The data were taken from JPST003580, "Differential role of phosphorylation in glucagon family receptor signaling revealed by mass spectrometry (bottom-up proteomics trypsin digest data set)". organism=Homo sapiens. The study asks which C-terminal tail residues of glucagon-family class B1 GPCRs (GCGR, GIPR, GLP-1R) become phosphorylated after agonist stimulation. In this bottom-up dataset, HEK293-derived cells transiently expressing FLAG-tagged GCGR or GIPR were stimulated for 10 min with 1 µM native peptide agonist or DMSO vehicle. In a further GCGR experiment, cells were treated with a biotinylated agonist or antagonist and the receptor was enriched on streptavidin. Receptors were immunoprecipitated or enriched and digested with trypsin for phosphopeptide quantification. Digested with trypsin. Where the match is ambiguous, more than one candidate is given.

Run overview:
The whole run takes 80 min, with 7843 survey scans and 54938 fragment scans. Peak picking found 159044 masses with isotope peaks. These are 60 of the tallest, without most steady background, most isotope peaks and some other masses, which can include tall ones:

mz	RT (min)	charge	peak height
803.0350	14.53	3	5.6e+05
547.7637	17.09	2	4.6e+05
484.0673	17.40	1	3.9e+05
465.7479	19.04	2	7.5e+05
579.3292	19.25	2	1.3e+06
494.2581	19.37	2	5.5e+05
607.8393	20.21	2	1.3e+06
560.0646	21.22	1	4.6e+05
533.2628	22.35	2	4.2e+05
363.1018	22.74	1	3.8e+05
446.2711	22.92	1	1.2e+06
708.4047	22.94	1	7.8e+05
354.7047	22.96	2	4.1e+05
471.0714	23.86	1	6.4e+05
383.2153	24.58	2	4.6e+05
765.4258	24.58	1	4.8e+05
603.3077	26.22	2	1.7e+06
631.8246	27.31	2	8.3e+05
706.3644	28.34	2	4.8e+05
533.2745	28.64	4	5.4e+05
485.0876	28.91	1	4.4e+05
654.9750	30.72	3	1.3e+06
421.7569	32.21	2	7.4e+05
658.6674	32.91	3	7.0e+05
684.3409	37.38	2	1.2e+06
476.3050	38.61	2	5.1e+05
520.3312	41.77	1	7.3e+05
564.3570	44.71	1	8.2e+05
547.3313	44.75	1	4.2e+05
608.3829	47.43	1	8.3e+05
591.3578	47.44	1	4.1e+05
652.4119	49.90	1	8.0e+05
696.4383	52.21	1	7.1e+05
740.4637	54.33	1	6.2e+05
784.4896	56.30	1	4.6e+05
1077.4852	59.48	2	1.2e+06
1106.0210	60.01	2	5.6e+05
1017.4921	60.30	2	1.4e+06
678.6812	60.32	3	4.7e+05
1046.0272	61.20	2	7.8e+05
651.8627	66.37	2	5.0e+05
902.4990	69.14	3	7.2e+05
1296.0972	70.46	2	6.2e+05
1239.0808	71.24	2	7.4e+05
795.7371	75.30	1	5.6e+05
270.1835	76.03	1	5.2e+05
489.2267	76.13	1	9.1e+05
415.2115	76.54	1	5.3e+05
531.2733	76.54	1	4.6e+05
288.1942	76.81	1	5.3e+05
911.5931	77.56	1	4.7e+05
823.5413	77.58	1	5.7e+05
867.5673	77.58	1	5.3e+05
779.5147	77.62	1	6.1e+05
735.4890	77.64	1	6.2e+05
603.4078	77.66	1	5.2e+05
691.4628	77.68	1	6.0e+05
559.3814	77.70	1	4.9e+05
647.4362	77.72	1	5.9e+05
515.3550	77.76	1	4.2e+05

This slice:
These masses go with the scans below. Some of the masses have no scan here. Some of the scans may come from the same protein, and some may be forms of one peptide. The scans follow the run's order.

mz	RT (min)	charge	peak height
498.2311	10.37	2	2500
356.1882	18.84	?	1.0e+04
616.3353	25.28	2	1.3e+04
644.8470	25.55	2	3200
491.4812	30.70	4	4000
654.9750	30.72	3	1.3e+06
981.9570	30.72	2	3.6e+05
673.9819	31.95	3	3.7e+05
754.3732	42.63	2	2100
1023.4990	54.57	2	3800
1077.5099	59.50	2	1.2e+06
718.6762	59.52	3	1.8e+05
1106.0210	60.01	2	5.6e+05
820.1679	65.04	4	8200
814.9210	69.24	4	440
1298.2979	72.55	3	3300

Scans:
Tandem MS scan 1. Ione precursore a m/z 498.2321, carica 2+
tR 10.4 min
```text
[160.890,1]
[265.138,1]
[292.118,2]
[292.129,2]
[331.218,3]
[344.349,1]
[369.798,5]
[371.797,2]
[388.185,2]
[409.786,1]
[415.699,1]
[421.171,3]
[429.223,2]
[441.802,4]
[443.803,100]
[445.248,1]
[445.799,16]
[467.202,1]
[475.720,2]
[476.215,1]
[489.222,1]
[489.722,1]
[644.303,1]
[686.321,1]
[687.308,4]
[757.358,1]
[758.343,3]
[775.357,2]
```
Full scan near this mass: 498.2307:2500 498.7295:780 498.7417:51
Peptide: (cam)-YAEEDRR, very likely, 85%
From: Stress-70 protein, mitochondrial (HSPA9, P38646)
Fragment annotation:
- 292.129: b2
- 331.218: y2
- 388.185: y6^2
- 421.171: b3
- 429.223: y3-NH3
- 489.222: p-H2O^2
- 489.722: p-NH3^2
- 686.321: y5-H2O
- 687.308: y5-NH3
- 757.358: y6-H2O
- 758.343: y6-NH3
- 775.357: y6

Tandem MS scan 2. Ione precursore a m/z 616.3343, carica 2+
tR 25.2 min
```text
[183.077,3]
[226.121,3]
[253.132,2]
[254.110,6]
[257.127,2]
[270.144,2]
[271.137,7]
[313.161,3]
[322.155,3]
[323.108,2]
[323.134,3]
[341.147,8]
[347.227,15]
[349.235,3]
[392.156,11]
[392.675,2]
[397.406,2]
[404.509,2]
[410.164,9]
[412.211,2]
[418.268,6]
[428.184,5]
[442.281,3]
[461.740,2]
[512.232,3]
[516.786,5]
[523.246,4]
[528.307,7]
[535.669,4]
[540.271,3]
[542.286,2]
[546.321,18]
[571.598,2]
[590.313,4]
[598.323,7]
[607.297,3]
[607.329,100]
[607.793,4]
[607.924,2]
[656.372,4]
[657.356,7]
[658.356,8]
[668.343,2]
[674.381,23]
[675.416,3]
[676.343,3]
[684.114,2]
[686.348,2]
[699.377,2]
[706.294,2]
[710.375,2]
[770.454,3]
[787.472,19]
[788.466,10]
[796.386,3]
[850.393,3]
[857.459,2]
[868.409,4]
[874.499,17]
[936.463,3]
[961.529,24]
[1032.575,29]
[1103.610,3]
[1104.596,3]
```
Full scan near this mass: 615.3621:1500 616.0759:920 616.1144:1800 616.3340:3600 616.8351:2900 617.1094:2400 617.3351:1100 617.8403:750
Peptide: QAASSLQQASLK, near certain, 99%
From: Stress-70 protein, mitochondrial (HSPA9, P38646)
Fragment annotation:
- 183.077: b2-NH3
- 253.132: b3-H2O
- 254.110: b3-NH3
- 257.127: internal-QQ
- 271.137: b3
- 341.147: b4-NH3
- 347.227: y3
- 418.268: y4
- 428.184: b5-NH3
- 516.786: y10^2
- 528.307: y5-H2O
- 540.271: b6-H2O
- 546.321: y5
- 607.329: p-H2O^2
- 656.372: y6-H2O
- 657.356: y6-NH3
- 658.356: a7
- 668.343: b7-H2O
- 674.381: y6
- 686.348: b7
- 770.454: y7-NH3
- 787.472: y7
- 796.386: b8-H2O
- 857.459: y8-NH3
- 868.409: b9-NH3
- 874.499: y8
- 961.529: y9
- 1032.575: y10
- 1103.610: y11

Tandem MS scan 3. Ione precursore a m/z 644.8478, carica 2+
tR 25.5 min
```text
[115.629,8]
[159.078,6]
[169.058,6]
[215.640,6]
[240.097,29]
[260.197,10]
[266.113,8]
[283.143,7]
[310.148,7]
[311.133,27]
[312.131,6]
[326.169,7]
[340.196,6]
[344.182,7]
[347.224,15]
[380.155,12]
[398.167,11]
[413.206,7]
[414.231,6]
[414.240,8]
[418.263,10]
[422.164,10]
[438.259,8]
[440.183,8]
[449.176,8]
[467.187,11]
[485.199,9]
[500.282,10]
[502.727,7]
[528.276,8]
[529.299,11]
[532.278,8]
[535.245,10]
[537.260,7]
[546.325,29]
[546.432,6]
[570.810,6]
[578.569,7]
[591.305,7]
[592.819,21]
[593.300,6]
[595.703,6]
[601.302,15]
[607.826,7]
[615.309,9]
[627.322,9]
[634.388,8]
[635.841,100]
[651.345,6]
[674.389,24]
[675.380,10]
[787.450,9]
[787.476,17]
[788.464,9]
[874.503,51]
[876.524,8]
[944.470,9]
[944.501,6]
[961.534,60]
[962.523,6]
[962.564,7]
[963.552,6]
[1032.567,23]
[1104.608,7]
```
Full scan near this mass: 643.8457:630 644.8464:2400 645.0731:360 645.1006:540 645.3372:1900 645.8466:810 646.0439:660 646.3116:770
Peptide: (cam)-QAASSLQQASLK, toss-up, 45%
From: Stress-70 protein, mitochondrial (HSPA9, P38646), if the peptide is right
Fragment annotation:
- 159.078: internal-AS
- 240.097: b2-NH3
- 260.197: y2
- 310.148: b3-H2O
- 311.133: b3-NH3
- 347.224: y3
- 398.167: b4-NH3
- 418.263: y4
- 485.199: b5-NH3
- 529.299: y5-NH3
- 546.325: y5
- 615.309: b6
- 635.841: p-H2O^2
- 674.389: y6
- 787.476: y7
- 874.503: y8
- 944.501: y9-NH3
- 961.534: y9
- 1032.567: y10

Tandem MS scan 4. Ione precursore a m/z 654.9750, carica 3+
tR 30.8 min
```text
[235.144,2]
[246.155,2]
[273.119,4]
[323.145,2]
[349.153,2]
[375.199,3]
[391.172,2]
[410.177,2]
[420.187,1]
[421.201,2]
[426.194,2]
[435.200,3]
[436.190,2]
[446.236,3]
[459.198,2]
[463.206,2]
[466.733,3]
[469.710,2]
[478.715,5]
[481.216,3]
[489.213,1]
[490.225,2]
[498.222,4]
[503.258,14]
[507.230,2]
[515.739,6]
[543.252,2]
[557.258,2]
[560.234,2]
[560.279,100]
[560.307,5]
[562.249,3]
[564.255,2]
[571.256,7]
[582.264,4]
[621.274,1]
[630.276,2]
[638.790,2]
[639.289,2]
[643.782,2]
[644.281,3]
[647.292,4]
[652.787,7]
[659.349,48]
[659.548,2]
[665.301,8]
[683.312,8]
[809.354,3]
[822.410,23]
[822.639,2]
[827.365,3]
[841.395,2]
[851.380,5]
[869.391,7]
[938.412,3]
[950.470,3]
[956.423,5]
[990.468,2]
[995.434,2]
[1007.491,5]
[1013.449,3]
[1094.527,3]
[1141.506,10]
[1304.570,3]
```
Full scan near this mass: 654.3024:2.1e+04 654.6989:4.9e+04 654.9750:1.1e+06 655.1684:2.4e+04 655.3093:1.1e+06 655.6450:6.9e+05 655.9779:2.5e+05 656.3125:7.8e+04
Peptide: NAHSATTWSGQYVGGAEAR, near certain, 99%
From: Streptavidin (P22629, Streptomyces avidinii), a common contaminant
Fragment annotation:
- 246.155: y2
- 273.119: internal-SGQ
- 323.145: b3
- 349.153: internal-GQY
- 375.199: y3
- 410.177: b4
- 426.194: b8-H2O^2
- 435.200: b8^2
- 446.236: y4
- 459.198: internal-WSGQ
- 463.206: b5-H2O
- 466.733: y9-H2O^2
- 469.710: b9-H2O^2
- 478.715: b9^2
- 481.216: b5
- 498.222: b10-H2O^2
- 503.258: y5
- 507.230: b10^2
- 543.252: y6-NH3
- 560.279: y6
- 562.249: b11-H2O^2
- 564.255: b6-H2O
- 571.256: b11^2
- 582.264: b6
- 643.782: b12-H2O^2
- 644.281: b12-H2O^2 iso1
- 652.787: b12^2
- 659.349: y7
- 665.301: b7-H2O
- 683.312: b7
- 822.410: y8
- 841.395: a8
- 851.380: b8-H2O
- 869.391: b8
- 938.412: b9-H2O
- 950.470: y9
- 956.423: b9
- 990.468: y10-NH3
- 995.434: b10-H2O
- 1007.491: y10
- 1013.449: b10
- 1094.527: y11
- 1141.506: b11
- 1304.570: b12

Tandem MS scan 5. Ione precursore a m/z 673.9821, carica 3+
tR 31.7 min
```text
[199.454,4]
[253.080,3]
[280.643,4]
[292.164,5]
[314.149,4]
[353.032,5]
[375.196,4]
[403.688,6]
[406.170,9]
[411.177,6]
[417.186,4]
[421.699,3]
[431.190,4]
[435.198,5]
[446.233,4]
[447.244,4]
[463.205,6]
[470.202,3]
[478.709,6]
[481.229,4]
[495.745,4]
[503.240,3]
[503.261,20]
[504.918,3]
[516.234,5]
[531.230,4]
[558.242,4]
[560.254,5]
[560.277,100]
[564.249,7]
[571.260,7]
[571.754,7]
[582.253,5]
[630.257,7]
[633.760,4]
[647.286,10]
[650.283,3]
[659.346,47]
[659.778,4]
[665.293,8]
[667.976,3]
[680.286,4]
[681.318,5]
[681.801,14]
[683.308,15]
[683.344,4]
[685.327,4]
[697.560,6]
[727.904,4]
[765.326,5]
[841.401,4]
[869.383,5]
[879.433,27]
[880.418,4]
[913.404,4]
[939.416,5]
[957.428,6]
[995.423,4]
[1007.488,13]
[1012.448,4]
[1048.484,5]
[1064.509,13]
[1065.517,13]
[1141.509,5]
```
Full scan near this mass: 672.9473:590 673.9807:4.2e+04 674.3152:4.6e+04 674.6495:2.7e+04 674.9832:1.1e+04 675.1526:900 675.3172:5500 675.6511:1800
Peptide: not identified

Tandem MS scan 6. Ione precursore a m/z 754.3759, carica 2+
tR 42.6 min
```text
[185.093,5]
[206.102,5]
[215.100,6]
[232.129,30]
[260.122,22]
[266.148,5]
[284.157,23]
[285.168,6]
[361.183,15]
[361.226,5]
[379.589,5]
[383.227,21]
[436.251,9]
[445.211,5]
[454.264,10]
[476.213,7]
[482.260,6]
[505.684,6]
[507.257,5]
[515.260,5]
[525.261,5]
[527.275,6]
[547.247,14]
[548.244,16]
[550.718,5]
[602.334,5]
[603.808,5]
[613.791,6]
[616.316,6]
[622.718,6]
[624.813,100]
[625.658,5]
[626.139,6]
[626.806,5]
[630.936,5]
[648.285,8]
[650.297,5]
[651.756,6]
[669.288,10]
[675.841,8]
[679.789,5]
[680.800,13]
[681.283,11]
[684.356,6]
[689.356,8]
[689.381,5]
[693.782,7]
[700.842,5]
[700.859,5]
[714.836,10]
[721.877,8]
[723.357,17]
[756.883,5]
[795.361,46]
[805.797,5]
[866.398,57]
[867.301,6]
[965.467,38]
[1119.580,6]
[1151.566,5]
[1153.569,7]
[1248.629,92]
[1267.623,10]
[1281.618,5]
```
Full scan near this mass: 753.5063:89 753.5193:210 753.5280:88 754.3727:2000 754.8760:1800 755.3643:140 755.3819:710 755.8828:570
Peptide: (cam)-TTPSVVAFTADGER, toss-up, 60%
From: Stress-70 protein, mitochondrial (HSPA9, P38646), if the peptide is right
Fragment annotation:
- 185.093: internal-PS
- 232.129: a2
- 260.122: b2
- 361.183: y3
- 383.227: internal-PSVV
- 454.264: internal-PSVVA
- 476.213: y4
- 525.261: b5-H2O
- 547.247: y5
- 624.813: y12^2
- 795.361: y7
- 866.398: y8
- 965.467: y9
- 1151.566: y11
- 1248.629: y12

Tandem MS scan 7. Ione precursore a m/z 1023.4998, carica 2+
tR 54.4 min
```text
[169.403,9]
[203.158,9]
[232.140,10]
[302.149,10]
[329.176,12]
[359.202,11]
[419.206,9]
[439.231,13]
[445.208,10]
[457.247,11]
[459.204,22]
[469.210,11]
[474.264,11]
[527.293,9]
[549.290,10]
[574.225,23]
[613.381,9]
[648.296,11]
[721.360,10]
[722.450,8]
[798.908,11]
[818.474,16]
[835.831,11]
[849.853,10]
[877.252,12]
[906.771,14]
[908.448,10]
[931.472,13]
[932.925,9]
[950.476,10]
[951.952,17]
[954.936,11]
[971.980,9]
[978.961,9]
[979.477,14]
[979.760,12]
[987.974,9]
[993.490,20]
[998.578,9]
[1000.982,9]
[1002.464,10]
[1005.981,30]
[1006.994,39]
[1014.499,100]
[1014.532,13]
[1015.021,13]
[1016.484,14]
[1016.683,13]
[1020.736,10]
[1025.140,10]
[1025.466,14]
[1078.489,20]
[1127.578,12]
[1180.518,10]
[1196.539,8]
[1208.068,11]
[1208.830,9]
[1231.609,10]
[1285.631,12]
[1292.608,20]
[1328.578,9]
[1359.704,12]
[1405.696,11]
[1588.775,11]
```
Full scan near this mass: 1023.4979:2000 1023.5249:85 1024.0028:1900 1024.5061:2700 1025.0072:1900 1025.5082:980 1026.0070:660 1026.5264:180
Peptide: (cam)-AMQADISQAAQILSSDPSR, long shot, 35%
From: Lamina-associated polypeptide 2, isoform alpha (TMPO, P42166), if the peptide is right
Fragment annotation:
- 359.202: y3
- 459.204: b4
- 574.225: b5
- 648.296: y6
- 950.476: y18-H2O^2
- 1014.499: p-H2O^2
- 1127.578: y11-NH3
- 1285.631: b12
- 1359.704: y13

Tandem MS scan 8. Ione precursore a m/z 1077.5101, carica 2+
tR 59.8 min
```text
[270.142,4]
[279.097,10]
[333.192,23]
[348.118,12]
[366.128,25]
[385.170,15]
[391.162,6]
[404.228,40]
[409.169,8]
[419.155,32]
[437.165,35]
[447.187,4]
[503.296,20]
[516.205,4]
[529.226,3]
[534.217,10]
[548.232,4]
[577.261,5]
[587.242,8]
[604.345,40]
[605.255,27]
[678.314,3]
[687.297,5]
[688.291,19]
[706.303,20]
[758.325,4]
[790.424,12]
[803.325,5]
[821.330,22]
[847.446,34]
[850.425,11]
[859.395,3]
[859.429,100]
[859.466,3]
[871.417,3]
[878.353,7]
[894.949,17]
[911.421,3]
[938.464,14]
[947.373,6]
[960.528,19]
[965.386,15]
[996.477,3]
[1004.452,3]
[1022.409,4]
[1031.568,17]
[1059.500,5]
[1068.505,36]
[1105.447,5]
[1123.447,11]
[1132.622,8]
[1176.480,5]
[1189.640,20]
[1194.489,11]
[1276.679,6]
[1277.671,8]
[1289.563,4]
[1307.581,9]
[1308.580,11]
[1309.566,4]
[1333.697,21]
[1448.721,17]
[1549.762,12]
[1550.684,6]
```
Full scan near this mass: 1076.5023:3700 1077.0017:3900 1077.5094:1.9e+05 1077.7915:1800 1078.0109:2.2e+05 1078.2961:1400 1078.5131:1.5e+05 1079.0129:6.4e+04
Peptide: YDSAPATDGSGTALGWTVAWK, very likely, 95%
From: Streptavidin (P22629, Streptomyces avidinii), a common contaminant
Fragment annotation:
- 270.142: internal-PAT
- 279.097: b2
- 333.192: y2
- 348.118: b3-H2O
- 366.128: b3
- 385.170: internal-PATD
- 404.228: y3
- 409.169: a4
- 419.155: b4-H2O
- 437.165: b4
- 503.296: y4
- 516.205: b5-H2O
- 529.226: internal-PATDGS
- 534.217: b5
- 577.261: a6
- 587.242: b6-H2O
- 604.345: y5
- 605.255: b6
- 688.291: b7-H2O
- 706.303: b7
- 790.424: y6
- 803.325: b8-H2O
- 821.330: b8
- 847.446: y7
- 850.425: y17-H2O^2
- 859.429: y17^2
- 878.353: b9
- 894.949: y18^2
- 938.464: y19^2
- 947.373: b10-H2O
- 960.528: y8
- 965.386: b10
- 1022.409: b11
- 1031.568: y9
- 1068.505: p-H2O^2
- 1105.447: b12-H2O
- 1123.447: b12
- 1132.622: y10
- 1176.480: b13-H2O
- 1189.640: y11
- 1194.489: b13
- 1276.679: y12
- 1277.671: y12 iso1
- 1289.563: b14-H2O
- 1307.581: b14
- 1308.580: b14 iso1
- 1333.697: y13
- 1448.721: y14
- 1549.762: y15
- 1550.684: b16

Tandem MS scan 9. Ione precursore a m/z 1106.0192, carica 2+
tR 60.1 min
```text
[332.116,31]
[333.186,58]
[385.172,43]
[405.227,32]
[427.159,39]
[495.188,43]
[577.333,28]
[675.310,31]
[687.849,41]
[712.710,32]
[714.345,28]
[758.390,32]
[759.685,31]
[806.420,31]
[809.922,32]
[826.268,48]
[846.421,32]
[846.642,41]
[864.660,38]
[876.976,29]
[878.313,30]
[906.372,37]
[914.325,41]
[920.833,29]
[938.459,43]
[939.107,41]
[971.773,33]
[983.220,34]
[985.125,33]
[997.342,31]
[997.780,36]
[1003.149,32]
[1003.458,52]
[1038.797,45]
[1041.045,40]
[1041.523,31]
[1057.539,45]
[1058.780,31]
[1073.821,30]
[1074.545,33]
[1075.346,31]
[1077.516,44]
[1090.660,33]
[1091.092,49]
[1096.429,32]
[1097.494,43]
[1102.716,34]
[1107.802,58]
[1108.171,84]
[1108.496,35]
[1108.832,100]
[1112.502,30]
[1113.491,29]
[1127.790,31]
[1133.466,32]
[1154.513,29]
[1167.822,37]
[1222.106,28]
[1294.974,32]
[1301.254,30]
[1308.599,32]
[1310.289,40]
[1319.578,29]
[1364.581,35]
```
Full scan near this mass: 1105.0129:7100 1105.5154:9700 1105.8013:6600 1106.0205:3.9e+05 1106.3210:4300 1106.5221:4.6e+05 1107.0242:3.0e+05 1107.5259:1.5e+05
Peptide: (cam)-YDSAPATDGSGTALGWTVAWK, toss-up, 40%
From: Streptavidin (P22629, Streptomyces avidinii), a common contaminant, if the peptide is right
Fragment annotation:
- 333.186: y2
- 938.459: y19^2
- 1097.494: p-NH3^2
- 1364.581: b14

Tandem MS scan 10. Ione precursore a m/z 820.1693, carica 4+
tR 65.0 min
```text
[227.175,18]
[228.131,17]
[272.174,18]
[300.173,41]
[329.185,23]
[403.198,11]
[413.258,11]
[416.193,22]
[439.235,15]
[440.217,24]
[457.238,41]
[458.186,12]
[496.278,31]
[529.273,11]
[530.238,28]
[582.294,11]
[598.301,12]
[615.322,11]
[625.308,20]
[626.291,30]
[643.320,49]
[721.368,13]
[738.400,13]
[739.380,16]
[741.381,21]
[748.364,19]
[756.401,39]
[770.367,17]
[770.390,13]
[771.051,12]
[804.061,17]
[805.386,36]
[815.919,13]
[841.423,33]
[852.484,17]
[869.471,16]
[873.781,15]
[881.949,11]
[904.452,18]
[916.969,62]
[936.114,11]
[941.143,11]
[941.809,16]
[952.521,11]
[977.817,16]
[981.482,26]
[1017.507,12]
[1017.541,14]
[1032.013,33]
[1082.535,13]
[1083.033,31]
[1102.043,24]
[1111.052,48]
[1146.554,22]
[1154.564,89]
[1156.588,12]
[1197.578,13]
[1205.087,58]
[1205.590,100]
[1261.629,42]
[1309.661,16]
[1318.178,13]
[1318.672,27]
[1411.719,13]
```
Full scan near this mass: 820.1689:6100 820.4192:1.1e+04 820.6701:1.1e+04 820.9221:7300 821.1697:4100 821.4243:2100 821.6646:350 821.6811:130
Peptide: INTQWLLTSGTTEANAWK(cam)STLVGHDTFTK, likely, 65%
From: Streptavidin (P22629, Streptomyces avidinii), a common contaminant, if the peptide is right
Fragment annotation:
- 227.175: internal-LL
- 228.131: b2
- 272.174: internal-WL-CO
- 300.173: internal-WL
- 329.185: b3
- 403.198: y7^2
- 413.258: internal-WLL
- 416.193: internal-TQW
- 439.235: b4-H2O
- 440.217: b4-NH3
- 457.238: b4
- 496.278: y4
- 529.273: internal-TQWL
- 530.238: internal-NTQW
- 615.322: a5
- 625.308: b5-H2O
- 626.291: b5-NH3
- 643.320: b5
- 738.400: b6-H2O
- 739.380: b6-NH3
- 748.364: y6
- 756.401: b6
- 805.386: y7
- 815.919: p-NH3^4
- 841.423: y23^3
- 869.471: b7
- 904.452: y8
- 916.969: y16^2
- 941.143: y25^3
- 952.521: b8-H2O
- 981.482: y17^2
- 1017.507: y27^3
- 1017.541: y9
- 1032.013: y18^2
- 1082.535: y19^2
- 1083.033: y19^2 iso1
- 1102.043: y20-H2O^2
- 1111.052: y20^2
- 1154.564: y21^2
- 1205.087: y22^2
- 1205.590: y22^2 iso1
- 1261.629: y23^2
- 1309.661: y24-NH3^2
- 1318.178: y24^2
- 1318.672: y24^2 iso1

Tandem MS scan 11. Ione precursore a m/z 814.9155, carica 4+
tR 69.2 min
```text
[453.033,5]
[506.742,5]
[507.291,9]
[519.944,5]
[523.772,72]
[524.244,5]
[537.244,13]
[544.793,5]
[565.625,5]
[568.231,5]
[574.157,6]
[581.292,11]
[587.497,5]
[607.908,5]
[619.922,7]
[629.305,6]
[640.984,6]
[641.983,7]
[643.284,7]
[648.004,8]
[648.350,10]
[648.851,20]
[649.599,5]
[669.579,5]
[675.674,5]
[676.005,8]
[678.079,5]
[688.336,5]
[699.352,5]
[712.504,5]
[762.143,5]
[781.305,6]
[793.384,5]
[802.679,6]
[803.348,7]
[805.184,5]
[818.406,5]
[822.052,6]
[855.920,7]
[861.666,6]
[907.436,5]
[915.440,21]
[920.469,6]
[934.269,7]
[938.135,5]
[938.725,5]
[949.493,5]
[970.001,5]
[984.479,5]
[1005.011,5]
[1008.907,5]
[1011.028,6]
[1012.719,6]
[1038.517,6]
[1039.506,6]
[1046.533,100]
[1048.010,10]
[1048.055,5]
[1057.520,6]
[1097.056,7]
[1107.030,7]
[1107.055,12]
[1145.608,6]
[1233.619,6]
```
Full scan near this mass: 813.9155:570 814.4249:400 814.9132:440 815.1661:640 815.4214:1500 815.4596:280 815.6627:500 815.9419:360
Peptide: (cam)-GHHVAQLDPLGILDADLDSSVPADIISSTDK, long shot, 10%; else GH(cam)HVAQLDPLGILDADLDSSVPADIISSTDK, long shot, 10%; else GHH(cam)VAQLDPLGILDADLDSSVPADIISSTDK, long shot, 10%
Localization is not certain.
From: 2-oxoglutarate dehydrogenase complex component E1 (OGDH, Q02218), if the peptide is right
Fragment annotation for the first candidate:
- 506.742: b9^2
- 523.772: y10^2
- 537.244: y5
- 648.350: b12^2
- 675.674: b19^3
- 676.005: b19^3 iso1
- 915.440: b8
- 949.493: y9
- 1046.533: y10
- 1048.010: b20-NH3^2
- 1057.520: y21-H2O^2
- 1097.056: b21-H2O^2
- 1145.608: y11

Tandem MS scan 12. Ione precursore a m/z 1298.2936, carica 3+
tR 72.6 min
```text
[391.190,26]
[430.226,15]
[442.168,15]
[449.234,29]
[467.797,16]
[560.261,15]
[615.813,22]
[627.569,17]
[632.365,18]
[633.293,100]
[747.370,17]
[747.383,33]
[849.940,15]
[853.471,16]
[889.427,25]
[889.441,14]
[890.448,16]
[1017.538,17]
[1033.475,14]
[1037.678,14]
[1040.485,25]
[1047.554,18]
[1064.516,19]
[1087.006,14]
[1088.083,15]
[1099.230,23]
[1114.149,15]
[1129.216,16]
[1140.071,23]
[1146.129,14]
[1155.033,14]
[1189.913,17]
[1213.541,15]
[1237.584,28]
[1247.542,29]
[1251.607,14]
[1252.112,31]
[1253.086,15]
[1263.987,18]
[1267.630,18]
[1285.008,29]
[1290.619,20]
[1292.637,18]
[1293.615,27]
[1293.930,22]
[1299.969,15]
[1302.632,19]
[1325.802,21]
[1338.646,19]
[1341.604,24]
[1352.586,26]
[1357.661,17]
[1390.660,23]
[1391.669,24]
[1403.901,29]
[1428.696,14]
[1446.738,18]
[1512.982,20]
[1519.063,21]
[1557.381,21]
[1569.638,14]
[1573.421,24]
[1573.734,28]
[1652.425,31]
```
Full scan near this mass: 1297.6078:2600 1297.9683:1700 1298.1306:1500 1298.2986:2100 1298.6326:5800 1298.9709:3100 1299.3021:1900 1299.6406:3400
Peptide: VDDEILGFISEATPLGGIQAASTESC(cam)NQQLDLALC(cam)R at M+1, long shot, 20%; else VDDEILGFISEATPLGGIQ(deam)AASTESC(cam)NQQLDLALC(cam)R, long shot, 10%; else VDDEILGFISEATPLGGIQAASTESC(cam)N(deam)QQLDLALC(cam)R, long shot, 5%; else VDDEILGFISEATPLGGIQAASTESC(cam)NQ(deam)QLDLALC(cam)R, long shot, 5%
From: Lamina-associated polypeptide 2, isoform alpha (TMPO, P42166), if the peptide is right
Fragment annotation for the first candidate:
- 430.226: y3-H2O
- 615.813: y10^2
- 632.365: y5
- 747.383: y6
- 889.427: b8
- 1251.607: y23^2
- 1252.112: y23^2 iso1
- 1293.615: y24-NH3^2
- 1390.660: b13
- 1391.669: b13 iso1

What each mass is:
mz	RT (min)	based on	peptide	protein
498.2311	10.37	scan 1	(cam)-YAEEDRR	HSPA9
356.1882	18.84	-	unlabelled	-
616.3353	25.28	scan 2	QAASSLQQASLK	HSPA9
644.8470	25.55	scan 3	(cam)-QAASSLQQASLK (only a guess)	HSPA9, if the peptide is right
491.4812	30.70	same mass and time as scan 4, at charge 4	NAHSATTWSGQYVGGAEAR	Streptavidin (P22629) of Streptomyces avidinii, a contaminant
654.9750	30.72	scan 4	NAHSATTWSGQYVGGAEAR	Streptavidin (P22629) of Streptomyces avidinii, a contaminant
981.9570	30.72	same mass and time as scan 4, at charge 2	NAHSATTWSGQYVGGAEAR	Streptavidin (P22629) of Streptomyces avidinii, a contaminant
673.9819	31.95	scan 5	unlabelled	-
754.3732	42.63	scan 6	(cam)-TTPSVVAFTADGER (uncertain)	HSPA9, if the peptide is right
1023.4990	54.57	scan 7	(cam)-AMQADISQAAQILSSDPSR (only a guess)	TMPO, if the peptide is right
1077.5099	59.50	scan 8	YDSAPATDGSGTALGWTVAWK	Streptavidin (P22629) of Streptomyces avidinii, a contaminant
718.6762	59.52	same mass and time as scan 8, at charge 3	YDSAPATDGSGTALGWTVAWK	Streptavidin (P22629) of Streptomyces avidinii, a contaminant
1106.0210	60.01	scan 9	(cam)-YDSAPATDGSGTALGWTVAWK (only a guess)	Streptavidin (P22629) of Streptomyces avidinii, a contaminant, if the peptide is right
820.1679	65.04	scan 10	INTQWLLTSGTTEANAWK(cam)STLVGHDTFTK (uncertain)	Streptavidin (P22629) of Streptomyces avidinii, a contaminant, if the peptide is right
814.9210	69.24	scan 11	(cam)-GHHVAQLDPLGILDADLDSSVPADIISSTDK (only a guess)	OGDH, if the peptide is right
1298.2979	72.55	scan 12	VDDEILGFISEATPLGGIQAASTESC(cam)NQQLDLALC(cam)R at M+1 (only a guess)	TMPO, if the peptide is right

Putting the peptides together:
- Scans 1 and 2: 2 peptides of Stress-70 protein, mitochondrial (HSPA9, P38646). These scans cover residues 568-574 and 635-646 of its 679 residues. Scans 3 and 6 may belong here too.
- Scans 4 and 8: 2 peptides of Streptavidin (P22629, Streptomyces avidinii), a common contaminant. These scans cover residues 84-104 and 109-127 of its 183 residues. Scans 9 and 10 may belong here too.